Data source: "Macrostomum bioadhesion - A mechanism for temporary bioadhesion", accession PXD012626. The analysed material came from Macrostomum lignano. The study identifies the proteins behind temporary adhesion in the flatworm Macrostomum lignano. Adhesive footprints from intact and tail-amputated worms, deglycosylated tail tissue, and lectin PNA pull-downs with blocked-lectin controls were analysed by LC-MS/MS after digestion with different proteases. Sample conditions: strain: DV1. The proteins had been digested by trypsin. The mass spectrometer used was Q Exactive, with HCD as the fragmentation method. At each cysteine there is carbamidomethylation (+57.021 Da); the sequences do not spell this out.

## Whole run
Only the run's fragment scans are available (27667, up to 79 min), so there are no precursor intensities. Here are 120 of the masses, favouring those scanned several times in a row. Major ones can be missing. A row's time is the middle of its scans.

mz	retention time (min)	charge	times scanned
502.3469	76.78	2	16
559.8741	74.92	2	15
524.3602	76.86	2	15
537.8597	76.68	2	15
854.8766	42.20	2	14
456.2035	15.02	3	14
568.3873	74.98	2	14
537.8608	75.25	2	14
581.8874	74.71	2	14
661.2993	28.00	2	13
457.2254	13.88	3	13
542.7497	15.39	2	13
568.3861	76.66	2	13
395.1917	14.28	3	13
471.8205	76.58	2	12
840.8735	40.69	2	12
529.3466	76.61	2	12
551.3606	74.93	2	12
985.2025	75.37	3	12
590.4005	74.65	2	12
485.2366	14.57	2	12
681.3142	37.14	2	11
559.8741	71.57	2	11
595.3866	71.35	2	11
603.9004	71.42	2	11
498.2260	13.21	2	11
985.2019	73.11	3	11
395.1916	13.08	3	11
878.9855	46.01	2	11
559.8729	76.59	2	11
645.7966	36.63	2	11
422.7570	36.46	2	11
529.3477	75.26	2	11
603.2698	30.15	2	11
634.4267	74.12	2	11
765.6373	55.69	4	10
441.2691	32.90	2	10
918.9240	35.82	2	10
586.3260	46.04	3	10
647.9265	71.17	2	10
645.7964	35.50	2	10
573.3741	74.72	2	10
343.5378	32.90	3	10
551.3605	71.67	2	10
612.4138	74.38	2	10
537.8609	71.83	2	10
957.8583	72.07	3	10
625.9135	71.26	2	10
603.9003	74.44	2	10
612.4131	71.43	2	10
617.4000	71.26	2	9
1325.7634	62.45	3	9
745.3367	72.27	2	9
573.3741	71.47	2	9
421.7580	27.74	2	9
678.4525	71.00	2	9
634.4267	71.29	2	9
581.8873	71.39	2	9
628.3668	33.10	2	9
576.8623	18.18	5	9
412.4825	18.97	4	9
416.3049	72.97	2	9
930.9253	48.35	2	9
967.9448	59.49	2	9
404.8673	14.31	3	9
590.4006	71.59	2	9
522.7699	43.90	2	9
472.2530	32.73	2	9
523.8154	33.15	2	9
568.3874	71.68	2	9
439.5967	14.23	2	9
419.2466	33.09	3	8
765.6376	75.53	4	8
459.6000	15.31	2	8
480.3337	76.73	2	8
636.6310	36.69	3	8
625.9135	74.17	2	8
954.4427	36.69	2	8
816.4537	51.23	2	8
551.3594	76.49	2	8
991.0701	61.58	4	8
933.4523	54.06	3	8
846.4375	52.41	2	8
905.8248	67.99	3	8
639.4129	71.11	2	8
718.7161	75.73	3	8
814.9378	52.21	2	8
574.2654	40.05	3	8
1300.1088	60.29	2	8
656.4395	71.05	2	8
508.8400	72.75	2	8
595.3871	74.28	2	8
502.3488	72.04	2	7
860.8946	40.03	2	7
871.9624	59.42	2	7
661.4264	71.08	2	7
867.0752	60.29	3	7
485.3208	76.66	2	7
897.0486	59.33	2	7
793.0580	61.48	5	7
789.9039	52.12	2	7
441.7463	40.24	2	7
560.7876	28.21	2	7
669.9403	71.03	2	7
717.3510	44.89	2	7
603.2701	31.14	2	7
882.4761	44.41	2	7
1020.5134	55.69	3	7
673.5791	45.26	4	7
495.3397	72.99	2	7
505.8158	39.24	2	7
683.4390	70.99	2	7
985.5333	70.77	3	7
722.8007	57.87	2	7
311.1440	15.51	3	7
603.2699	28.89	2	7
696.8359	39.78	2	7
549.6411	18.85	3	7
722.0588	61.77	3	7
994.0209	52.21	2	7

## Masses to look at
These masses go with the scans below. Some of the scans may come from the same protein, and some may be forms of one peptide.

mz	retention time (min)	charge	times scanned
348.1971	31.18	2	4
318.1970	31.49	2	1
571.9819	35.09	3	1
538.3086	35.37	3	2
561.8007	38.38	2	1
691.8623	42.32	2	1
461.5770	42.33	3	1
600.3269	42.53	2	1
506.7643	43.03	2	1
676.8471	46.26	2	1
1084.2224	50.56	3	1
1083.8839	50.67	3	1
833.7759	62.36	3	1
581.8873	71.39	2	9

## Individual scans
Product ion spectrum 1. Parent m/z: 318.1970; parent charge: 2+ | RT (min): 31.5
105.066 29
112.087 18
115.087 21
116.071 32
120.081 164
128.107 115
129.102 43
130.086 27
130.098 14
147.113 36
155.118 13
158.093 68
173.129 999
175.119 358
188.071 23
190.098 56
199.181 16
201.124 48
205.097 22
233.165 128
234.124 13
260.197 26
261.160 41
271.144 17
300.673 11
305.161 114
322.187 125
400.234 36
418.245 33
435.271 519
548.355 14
Candidate sequences: none found

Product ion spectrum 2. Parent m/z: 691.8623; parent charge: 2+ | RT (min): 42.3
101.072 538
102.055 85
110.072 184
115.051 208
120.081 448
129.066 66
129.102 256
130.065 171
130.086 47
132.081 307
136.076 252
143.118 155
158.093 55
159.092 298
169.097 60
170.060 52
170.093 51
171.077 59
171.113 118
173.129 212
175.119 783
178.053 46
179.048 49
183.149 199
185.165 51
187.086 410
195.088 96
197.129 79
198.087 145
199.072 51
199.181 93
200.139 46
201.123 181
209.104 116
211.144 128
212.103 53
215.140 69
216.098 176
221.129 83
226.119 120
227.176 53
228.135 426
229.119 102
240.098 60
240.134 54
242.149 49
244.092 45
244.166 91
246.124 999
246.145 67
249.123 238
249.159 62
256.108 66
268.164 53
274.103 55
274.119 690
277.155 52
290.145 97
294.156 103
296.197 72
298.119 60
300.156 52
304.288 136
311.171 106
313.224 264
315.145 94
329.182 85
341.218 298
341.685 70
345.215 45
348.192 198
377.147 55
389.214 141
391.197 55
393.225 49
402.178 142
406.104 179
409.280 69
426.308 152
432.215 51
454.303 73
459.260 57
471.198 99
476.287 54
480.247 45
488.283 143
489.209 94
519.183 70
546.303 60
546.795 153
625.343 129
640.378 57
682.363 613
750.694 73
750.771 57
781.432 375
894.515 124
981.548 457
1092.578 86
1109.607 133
Candidate sequences:
1) SWQSLVGHVVDR - 99%
Fragment matches:
- 246.124: a2
- 175.119: y1
- 274.119: b2
- 682.363: y6
- 101.072: imm(Q)
- 981.548: y9
- 781.432: y7
- 159.092: imm(W)
- 110.072: imm(H)
- 546.795: y10-NH3++
- 488.283: y4
- 402.178: b3
- 389.214: y3
- 1109.607: y10
- 625.343: y5
- 894.515: y8
- 311.171: internal-QSL-H2O
- 294.156: internal-VGH
- 471.198: b4-H2O
- 290.145: y2
- 489.209: b4
- 1092.578: y10-NH3
- 329.182: internal-QSL
- 341.685: y6++
- 256.108: b2-H2O
- 546.303: y10-H2O++
- 158.093: y1-NH3
- 393.225: internal-VGHV

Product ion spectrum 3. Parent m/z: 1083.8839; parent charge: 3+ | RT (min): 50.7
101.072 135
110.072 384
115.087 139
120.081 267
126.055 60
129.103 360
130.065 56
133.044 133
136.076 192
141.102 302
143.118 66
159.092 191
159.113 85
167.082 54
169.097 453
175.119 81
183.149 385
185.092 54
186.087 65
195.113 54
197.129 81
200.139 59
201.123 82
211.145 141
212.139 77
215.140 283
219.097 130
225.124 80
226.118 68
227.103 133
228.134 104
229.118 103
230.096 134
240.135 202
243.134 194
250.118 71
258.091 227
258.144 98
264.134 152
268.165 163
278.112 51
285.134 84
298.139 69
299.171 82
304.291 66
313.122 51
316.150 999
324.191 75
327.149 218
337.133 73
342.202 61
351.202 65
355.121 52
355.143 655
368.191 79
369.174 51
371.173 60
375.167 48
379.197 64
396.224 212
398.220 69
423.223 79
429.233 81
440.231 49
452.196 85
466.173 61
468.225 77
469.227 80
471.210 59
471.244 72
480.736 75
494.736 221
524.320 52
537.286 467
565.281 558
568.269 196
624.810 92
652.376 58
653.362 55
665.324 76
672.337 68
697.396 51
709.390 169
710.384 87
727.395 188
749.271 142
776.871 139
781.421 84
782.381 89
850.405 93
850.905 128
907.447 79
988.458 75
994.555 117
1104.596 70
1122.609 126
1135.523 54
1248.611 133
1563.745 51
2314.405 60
Candidate sequences:
1) ELVEKQPAVQPPCPIPPEVNQWHFIPAE - 90%
Fragment matches:
- 316.150: y3
- 355.143: internal-PPC
- 565.281: internal-PPCPI
- 110.072: imm(H)
- 215.140: a2
- 120.081: imm(F)
- 396.224: internal-QPAV
- 568.269: internal-PEVNQ
- 243.134: b2
- 159.092: imm(W)
- 727.395: b6
- 709.390: b6-H2O
- 268.165: internal-PAV
- 101.072: imm(Q)
- 133.044: imm(C(cam))
- 219.097: y2
- 1122.609: b10
- 994.555: b9
- 782.381: y13++
- 452.196: internal-PPCP
- 299.171: internal-AVQ
- 429.233: y4
- 225.124: b2-H2O
- 423.223: internal-PPEV
- 468.225: internal-PCPI
- 665.324: internal-PPEVNQ
- 324.191: b3-H2O
- 471.244: b4
- 1104.596: b10-H2O
- 298.139: y3-H2O
- 398.220: internal-HFI
- 342.202: b3
- 371.173: internal-CPI
- 471.210: internal-WHF
- 1563.745: y13

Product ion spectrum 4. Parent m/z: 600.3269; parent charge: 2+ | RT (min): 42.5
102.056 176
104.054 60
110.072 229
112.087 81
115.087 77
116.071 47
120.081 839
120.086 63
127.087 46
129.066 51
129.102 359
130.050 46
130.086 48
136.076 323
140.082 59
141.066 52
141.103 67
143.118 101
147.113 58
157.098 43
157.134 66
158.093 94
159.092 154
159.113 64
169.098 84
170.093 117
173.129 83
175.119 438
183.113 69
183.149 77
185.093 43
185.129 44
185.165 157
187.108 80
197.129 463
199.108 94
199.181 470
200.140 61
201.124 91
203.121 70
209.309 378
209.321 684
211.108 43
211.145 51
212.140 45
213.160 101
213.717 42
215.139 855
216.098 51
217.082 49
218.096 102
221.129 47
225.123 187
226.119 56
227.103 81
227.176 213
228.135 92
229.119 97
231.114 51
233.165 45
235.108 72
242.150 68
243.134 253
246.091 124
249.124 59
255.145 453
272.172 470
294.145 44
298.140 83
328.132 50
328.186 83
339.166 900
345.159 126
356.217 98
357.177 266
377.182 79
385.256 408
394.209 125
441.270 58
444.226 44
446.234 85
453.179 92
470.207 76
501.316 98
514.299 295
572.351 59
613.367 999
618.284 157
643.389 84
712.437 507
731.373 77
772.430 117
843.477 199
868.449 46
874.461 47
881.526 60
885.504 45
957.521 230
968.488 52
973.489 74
Candidate sequences:
1) ELNMVVEIPR - 99%
Fragment matches:
- 613.367: y5
- 339.166: b3-H2O
- 215.139: a2
- 712.437: y6
- 272.172: y2
- 255.145: y2-NH3
- 175.119: y1
- 385.256: y3
- 514.299: y4
- 357.177: b3
- 243.134: b2
- 957.521: y8
- 843.477: y7
- 225.123: b2-H2O
- 102.056: a1
- 345.159: internal-NMV
- 246.091: internal-NM
- 218.096: internal-NM-CO
- 229.119: internal-VE
- 158.093: y1-NH3
- 228.135: internal-LN
- 201.124: internal-VE-CO
- 328.186: internal-VVE
- 112.087: imm(R-NH3)
- 183.149: internal-IP-CO
- 470.207: b4-H2O
- 200.140: internal-LN-CO
- 104.054: imm(M)
- 441.270: internal-VVEI
- 211.145: internal-IP
- 444.226: internal-NMVV
- 211.108: internal-VE-H2O
Likely co-fragmented peptide: LIELLGDGVDR, charge 2, m/z 600.33; its peaks: b2 227.176, b3 356.217, y4 446.234, y6 618.284, y7 731.373, y9 973.489

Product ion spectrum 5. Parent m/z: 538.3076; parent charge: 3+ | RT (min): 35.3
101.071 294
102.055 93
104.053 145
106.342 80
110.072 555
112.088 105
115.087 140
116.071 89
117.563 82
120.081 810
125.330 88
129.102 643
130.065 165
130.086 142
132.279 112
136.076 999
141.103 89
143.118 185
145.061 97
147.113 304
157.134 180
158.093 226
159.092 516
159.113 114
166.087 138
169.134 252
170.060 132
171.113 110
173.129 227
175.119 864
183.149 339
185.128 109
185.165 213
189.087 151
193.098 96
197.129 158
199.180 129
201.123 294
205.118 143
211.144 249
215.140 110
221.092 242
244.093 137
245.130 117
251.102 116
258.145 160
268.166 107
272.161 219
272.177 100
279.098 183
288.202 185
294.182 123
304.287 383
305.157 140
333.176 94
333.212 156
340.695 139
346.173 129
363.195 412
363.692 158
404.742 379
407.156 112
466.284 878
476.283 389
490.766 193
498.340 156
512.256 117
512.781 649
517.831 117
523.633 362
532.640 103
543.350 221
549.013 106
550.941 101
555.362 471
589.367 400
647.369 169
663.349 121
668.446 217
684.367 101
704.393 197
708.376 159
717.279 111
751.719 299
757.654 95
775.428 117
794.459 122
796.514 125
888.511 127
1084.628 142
Candidate sequences:
1) TDRRPVLADIISTR - 98%
Fragment matches:
- 466.284: y12+++
- 175.119: y1
- 512.781: b9++
- 363.195: y3
- 589.367: y5
- 476.283: y4
- 158.093: y1-NH3
- 704.393: y6
- 708.376: b6-NH3
- 189.087: a2
- 1084.628: y10
- 305.157: b5-NH3++
- 346.173: y3-NH3
- 888.511: y8
- 775.428: y7
- 512.256: b4-NH3
- 112.088: imm(R-NH3)
- 532.640: precursor-NH3+++

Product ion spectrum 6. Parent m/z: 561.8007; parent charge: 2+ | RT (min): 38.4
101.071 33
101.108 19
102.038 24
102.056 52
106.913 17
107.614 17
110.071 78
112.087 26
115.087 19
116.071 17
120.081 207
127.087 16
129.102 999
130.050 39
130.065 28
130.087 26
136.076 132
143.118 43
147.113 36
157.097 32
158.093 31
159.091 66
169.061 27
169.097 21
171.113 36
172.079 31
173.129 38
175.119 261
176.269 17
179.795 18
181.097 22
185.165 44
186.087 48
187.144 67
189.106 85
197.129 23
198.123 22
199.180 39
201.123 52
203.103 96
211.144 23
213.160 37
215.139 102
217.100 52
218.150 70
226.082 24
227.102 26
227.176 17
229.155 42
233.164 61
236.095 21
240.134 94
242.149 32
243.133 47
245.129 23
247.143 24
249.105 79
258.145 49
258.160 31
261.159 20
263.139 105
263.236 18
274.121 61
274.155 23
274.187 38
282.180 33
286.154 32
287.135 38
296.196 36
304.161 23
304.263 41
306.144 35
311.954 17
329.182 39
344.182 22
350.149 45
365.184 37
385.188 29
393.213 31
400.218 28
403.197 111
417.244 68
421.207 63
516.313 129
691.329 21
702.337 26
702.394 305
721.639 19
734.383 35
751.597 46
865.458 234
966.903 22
Candidate sequences:
1) (ac)-SKYWVIER - 99%
Fragment matches:
- 702.394: y5
- 175.119: y1
- 865.458: y6
- 136.076: imm(Y)
- 516.313: y4
- 403.197: b3-H2O
- 240.134: b2-H2O
- 417.244: y3
- 159.091: imm(W)
- 421.207: b3
- 102.056: a1
- 258.145: b2
- 130.050: b1
- 287.135: y2-NH3
- 286.154: y2-H2O
- 393.213: a3
- 158.093: y1-NH3
- 400.218: y3-NH3
- 112.087: imm(R-NH3)
- 304.161: y2
- 101.108: imm(K)

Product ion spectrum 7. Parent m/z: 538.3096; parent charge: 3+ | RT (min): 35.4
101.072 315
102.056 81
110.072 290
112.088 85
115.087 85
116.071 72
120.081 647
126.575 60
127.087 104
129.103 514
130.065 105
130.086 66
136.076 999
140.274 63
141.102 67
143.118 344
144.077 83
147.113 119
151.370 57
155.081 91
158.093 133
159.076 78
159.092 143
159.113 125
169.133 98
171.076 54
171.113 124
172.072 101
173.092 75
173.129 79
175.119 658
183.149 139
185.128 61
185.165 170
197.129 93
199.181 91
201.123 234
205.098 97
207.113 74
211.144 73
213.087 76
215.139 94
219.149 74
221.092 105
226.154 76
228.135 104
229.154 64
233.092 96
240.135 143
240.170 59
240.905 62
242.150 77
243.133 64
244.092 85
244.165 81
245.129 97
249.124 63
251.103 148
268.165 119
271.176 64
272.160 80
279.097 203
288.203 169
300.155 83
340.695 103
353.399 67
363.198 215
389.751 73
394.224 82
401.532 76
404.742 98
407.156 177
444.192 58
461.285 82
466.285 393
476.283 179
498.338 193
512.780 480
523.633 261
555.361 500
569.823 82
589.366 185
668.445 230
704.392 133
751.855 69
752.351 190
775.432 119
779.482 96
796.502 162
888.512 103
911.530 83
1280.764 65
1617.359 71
Same precursor as scan 5 and at about the same time. Shared peaks include that scan's y1, y3, y4, y5, y6, y7, y8 and y12+++.
Candidate sequences:
1) TDRRPVLADIISTR - 99%
Fragment matches:
- 175.119: y1
- 512.780: b9++
- 466.285: y12+++
- 363.198: y3
- 589.366: y5
- 476.283: y4
- 704.392: y6
- 158.093: y1-NH3
- 775.432: y7
- 888.512: y8
- 112.088: imm(R-NH3)

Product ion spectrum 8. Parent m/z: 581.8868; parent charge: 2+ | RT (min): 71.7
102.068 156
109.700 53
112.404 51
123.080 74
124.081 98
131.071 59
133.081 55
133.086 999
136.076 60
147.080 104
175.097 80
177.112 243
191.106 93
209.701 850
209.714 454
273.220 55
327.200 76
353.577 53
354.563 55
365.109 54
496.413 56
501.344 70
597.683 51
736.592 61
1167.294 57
Candidate sequences: none found

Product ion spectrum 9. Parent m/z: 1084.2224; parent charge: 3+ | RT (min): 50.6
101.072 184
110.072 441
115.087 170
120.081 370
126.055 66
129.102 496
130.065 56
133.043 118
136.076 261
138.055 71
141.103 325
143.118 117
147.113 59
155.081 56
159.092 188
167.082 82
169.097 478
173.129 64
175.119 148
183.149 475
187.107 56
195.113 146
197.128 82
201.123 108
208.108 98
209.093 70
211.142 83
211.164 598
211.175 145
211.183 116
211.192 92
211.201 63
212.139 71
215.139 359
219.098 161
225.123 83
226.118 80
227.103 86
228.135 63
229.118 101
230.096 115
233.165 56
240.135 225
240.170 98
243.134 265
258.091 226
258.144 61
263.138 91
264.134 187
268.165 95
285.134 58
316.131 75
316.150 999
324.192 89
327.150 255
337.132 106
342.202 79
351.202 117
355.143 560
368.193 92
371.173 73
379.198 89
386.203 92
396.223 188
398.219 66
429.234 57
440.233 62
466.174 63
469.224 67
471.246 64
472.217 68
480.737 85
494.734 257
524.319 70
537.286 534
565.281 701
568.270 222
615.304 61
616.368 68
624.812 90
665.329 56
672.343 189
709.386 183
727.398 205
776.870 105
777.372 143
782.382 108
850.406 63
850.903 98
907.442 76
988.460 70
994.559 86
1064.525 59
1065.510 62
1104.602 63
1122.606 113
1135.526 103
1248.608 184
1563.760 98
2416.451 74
Candidate sequences:
1) ELVEKQPAVQPPCPIPPEVNQWHFIPAE with an M+1 precursor - 90%
Fragment matches:
- 316.150: y3
- 565.281: internal-PPCPI
- 355.143: internal-PPC
- 110.072: imm(H)
- 120.081: imm(F)
- 215.139: a2
- 243.134: b2
- 568.270: internal-PEVNQ
- 727.398: b6
- 159.092: imm(W)
- 396.223: internal-QPAV
- 101.072: imm(Q)
- 709.386: b6-H2O
- 219.098: y2
- 133.043: imm(C(cam))
- 1122.606: b10
- 782.382: y13++
- 1563.760: y13
- 268.165: internal-PAV
- 368.193: internal-EKQ-H2O
- 386.203: internal-EKQ
- 324.192: b3-H2O
- 994.559: b9
- 225.123: b2-H2O
- 342.202: b3
- 371.173: internal-CPI
- 398.219: internal-HFI
- 471.246: b4
- 1104.602: b10-H2O
- 1064.525: y18++
- 429.234: y4
- 665.329: internal-PPEVNQ

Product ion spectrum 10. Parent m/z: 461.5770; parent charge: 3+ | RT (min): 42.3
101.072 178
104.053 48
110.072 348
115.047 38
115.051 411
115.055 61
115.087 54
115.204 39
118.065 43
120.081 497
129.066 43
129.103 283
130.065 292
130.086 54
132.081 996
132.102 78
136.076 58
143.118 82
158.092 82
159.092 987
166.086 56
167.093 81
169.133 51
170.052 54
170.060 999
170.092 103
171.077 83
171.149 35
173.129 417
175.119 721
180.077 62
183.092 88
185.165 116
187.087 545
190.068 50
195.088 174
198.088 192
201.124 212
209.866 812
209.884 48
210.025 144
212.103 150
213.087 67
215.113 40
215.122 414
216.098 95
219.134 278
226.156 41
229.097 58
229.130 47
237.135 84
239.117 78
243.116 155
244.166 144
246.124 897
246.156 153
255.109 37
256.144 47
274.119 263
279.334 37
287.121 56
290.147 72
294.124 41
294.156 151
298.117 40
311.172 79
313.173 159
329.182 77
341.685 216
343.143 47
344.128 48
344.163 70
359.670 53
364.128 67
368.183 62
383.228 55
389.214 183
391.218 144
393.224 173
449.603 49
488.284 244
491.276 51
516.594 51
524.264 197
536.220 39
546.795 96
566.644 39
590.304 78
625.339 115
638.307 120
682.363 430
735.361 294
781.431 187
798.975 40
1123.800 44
The same neutral mass as scan 2, at another charge and at about the same time. Shared peaks include scan 2's y1, y2, y3, y4, y5, y6, y6++ and y7.
Candidate sequences:
1) SWQSLVGHVVDR - 99%
Fragment matches:
- 159.092: imm(W)
- 246.124: a2
- 175.119: y1
- 682.363: y6
- 110.072: imm(H)
- 274.119: b2
- 488.284: y4
- 341.685: y6++
- 781.431: y7
- 389.214: y3
- 101.072: imm(Q)
- 393.224: internal-VGHV
- 313.173: y5++
- 294.156: internal-VGH
- 391.218: y7++
- 625.339: y5
- 546.795: y10-NH3++
- 158.092: y1-NH3
- 311.172: internal-QSL-H2O
- 329.182: internal-QSL
- 290.147: y2
- 491.276: y9++

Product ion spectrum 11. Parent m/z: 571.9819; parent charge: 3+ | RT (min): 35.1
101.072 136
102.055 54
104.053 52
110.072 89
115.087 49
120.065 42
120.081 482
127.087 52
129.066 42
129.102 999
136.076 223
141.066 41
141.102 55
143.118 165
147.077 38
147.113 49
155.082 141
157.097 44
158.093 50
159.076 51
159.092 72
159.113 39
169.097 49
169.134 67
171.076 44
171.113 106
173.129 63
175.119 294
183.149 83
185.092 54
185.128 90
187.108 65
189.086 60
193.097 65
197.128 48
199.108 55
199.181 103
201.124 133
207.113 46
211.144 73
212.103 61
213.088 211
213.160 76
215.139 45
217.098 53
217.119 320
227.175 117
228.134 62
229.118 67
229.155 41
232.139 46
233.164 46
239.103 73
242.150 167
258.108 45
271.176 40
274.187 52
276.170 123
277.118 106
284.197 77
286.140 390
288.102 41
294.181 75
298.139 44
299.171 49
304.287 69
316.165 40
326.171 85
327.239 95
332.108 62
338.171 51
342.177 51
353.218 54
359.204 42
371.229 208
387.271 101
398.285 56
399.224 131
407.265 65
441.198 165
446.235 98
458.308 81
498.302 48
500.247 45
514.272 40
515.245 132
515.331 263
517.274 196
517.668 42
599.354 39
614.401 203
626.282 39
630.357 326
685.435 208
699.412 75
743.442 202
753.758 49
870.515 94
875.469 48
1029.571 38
Candidate sequences:
1) FKPDLDQGQAVQLVR - 98%
Fragment matches:
- 120.081: imm(F)
- 175.119: y1
- 515.331: y4
- 685.435: y6
- 614.401: y5
- 101.072: imm(Q)
- 276.170: b2
- 387.271: y3
- 870.515: y8
- 274.187: y2
- 158.093: y1-NH3
- 498.302: y4-NH3

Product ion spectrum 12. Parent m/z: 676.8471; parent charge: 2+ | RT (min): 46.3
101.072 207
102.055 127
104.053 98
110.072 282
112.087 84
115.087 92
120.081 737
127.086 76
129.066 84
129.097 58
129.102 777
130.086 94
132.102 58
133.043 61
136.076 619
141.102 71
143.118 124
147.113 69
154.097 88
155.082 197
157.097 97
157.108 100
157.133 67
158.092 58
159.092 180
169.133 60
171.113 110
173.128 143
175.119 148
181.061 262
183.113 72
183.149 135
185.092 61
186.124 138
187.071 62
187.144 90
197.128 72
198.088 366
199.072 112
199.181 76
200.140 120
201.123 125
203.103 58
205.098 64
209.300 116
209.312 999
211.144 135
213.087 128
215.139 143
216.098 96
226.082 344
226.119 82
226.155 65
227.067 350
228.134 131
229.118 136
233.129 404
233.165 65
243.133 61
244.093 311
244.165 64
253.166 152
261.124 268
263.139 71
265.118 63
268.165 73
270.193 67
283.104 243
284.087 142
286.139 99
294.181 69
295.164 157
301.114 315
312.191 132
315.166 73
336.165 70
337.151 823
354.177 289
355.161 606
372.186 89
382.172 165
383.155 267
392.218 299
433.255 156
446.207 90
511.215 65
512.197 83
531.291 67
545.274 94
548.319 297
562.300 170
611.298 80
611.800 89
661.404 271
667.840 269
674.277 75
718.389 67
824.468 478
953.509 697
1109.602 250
Candidate sequences:
1) QDGVEYLRPYL - 99%
Fragment matches:
- 953.509: y7
- 136.076: imm(Y)
- 824.468: y6
- 227.067: b2-NH3
- 226.082: b2-H2O
- 301.114: b3
- 244.093: b2
- 392.218: y3
- 548.319: y4
- 661.404: y5
- 667.840: precursor-H2O++
- 383.155: b4-NH3
- 1109.602: y9
- 283.104: b3-H2O
- 101.072: a1
- 562.300: internal-EYLR
- 382.172: b4-H2O
- 295.164: y2
- 433.255: internal-YLR
- 284.087: b3-NH3
- 102.055: imm(E)
- 286.139: internal-GVE
- 216.098: a2
- 611.800: b10++ isotope
- 112.087: imm(R-NH3)
- 512.197: b5-NH3
- 611.298: b10++
- 674.277: b6-H2O
- 531.291: y4-NH3
- 511.215: b5-H2O
- 132.102: y1

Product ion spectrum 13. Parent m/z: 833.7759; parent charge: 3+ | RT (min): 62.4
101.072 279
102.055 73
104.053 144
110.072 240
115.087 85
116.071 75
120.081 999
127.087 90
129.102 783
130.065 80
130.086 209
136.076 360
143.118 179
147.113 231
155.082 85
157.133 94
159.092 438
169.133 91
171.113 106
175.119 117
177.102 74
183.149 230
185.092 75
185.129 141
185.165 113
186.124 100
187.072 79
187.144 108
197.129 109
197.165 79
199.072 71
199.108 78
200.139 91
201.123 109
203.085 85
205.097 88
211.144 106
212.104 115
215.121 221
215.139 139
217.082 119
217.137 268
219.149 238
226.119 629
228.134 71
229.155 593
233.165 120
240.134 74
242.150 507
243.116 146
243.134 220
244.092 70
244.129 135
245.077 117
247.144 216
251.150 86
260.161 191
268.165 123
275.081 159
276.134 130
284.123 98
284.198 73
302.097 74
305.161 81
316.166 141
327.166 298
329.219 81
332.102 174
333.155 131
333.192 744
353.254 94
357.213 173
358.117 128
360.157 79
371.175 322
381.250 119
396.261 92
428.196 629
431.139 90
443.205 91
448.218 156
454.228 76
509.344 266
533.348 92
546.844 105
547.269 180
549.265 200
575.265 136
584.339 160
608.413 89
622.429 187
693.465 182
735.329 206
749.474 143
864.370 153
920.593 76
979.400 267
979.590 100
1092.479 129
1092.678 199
Candidate sequences:
1) GSVIQVKPLGILAMIDEGETDWK - 99%
Fragment matches:
- 129.102: y1-H2O
- 333.192: y2
- 226.119: b3-H2O
- 159.092: imm(W)
- 101.072: imm(Q)
- 979.400: y8
- 147.113: y1
- 130.086: y1-NH3
- 735.329: y6
- 549.265: y4
- 1092.678: b11
- 357.213: b4
- 584.339: b6
- 448.218: y3
- 864.370: y7
- 104.053: imm(M)
- 316.166: y2-NH3
- 244.129: b3
- 1092.479: y9
- 268.165: internal-PLG
- 381.250: internal-PLGI
- 546.844: b11++
- 979.590: b10
- 396.261: internal-KPLG
- 431.139: internal-DEGE
- 329.219: a4
- 360.157: internal-MID
- 302.097: internal-DEG
- 102.055: imm(E)
- 284.198: internal-LGI

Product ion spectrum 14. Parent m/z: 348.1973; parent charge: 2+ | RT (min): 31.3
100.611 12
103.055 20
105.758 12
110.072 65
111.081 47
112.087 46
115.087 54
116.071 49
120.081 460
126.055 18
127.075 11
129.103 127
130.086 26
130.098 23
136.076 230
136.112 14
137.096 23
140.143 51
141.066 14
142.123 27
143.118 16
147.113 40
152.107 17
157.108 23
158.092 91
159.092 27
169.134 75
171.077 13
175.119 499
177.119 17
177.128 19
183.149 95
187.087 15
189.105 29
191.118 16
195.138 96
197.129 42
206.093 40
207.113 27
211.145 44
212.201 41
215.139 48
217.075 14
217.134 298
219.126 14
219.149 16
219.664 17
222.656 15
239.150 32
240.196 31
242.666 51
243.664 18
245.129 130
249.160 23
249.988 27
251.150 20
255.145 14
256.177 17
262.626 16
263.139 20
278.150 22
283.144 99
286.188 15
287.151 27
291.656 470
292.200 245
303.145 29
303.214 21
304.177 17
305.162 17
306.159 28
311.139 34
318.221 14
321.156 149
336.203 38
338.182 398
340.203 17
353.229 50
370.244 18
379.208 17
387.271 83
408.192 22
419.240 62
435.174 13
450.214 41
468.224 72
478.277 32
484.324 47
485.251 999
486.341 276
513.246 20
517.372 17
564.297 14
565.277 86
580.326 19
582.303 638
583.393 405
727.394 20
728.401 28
Candidate sequences: not identified

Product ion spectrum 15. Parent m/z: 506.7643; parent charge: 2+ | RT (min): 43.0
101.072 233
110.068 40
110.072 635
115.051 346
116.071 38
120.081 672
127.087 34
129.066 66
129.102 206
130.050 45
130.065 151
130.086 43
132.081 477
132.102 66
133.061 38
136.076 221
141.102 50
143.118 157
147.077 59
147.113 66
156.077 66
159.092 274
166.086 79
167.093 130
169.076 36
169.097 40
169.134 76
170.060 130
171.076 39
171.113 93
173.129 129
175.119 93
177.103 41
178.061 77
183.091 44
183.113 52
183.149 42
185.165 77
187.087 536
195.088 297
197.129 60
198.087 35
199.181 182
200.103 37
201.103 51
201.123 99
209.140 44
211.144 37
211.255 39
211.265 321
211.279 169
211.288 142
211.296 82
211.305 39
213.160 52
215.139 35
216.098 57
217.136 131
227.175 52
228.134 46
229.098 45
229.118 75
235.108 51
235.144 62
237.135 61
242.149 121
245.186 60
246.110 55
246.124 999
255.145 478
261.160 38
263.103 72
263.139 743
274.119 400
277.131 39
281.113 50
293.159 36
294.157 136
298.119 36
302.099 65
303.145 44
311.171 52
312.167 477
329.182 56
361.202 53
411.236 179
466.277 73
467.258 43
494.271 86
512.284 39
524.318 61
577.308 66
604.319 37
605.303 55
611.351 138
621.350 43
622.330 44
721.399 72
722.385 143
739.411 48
Against scan 10, this peptide measures about 370.20 Da lighter. The peaks in common include scan 10's b2. Shifted by that mass: scan 10's y5 to 255.145 (y2 here), y6 to 312.167 (y3 here), y7 to 411.236 (y4 here).
Candidate sequences:
1) SWQSLVGHV - 99%
Fragment matches:
- 246.124: a2
- 110.072: imm(H)
- 255.145: y2
- 312.167: y3
- 274.119: b2
- 159.092: imm(W)
- 101.072: imm(Q)
- 411.236: y4
- 722.385: y7-NH3
- 611.351: y6
- 294.157: y3-H2O
- 721.399: y7-H2O
- 237.135: y2-H2O
- 524.318: y5
- 329.182: internal-QSL
- 361.202: y7-H2O++
- 311.171: internal-QSL-H2O
- 739.411: y7

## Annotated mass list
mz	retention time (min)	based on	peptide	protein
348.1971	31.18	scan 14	unlabelled	-
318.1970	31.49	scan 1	unlabelled	-
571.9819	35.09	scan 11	FKPDLDQGQAVQLVR	Oxysterol-binding protein (A0A1I8GRA1)
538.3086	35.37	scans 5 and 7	TDRRPVLADIISTR	Oxysterol-binding protein (A0A1I8GRA1)
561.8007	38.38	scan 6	(ac)-SKYWVIER	Inorganic pyrophosphatase (A0A267EIP8)
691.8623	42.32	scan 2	SWQSLVGHVVDR	Inorganic pyrophosphatase (A0A267EIP8)
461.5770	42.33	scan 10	SWQSLVGHVVDR	Inorganic pyrophosphatase (A0A267EIP8)
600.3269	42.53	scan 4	ELNMVVEIPR	Inorganic pyrophosphatase (A0A267EIP8)
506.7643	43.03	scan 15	SWQSLVGHV	Inorganic pyrophosphatase (A0A267EIP8)
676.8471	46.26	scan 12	QDGVEYLRPYL	Oxysterol-binding protein (A0A1I8GRA1)
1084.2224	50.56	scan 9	ELVEKQPAVQPPCPIPPEVNQWHFIPAE with an M+1 precursor	Inorganic pyrophosphatase (A0A267EIP8)
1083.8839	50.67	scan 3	ELVEKQPAVQPPCPIPPEVNQWHFIPAE	Inorganic pyrophosphatase (A0A267EIP8)
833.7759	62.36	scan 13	GSVIQVKPLGILAMIDEGETDWK	Inorganic pyrophosphatase (A0A267EIP8)
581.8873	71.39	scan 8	probably a PEG-type polymer or detergent, in a series with steps of C2H4O	-

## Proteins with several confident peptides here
- Scans 2, 3, 4, 6, 9, 10, 13 and 15: 6 peptides of Inorganic pyrophosphatase (BOX15_Mlig002535g1, A0A267EIP8). These scans cover residues 2-9, 44-53, 134-156, 227-238 and 262-289 of its 289 residues.
- Scans 5, 7, 11 and 12: 3 peptides of Oxysterol-binding protein (A0A1I8GRA1). These scans cover residues 1041-1055, 1079-1089 and 1111-1124 of its 1142 residues.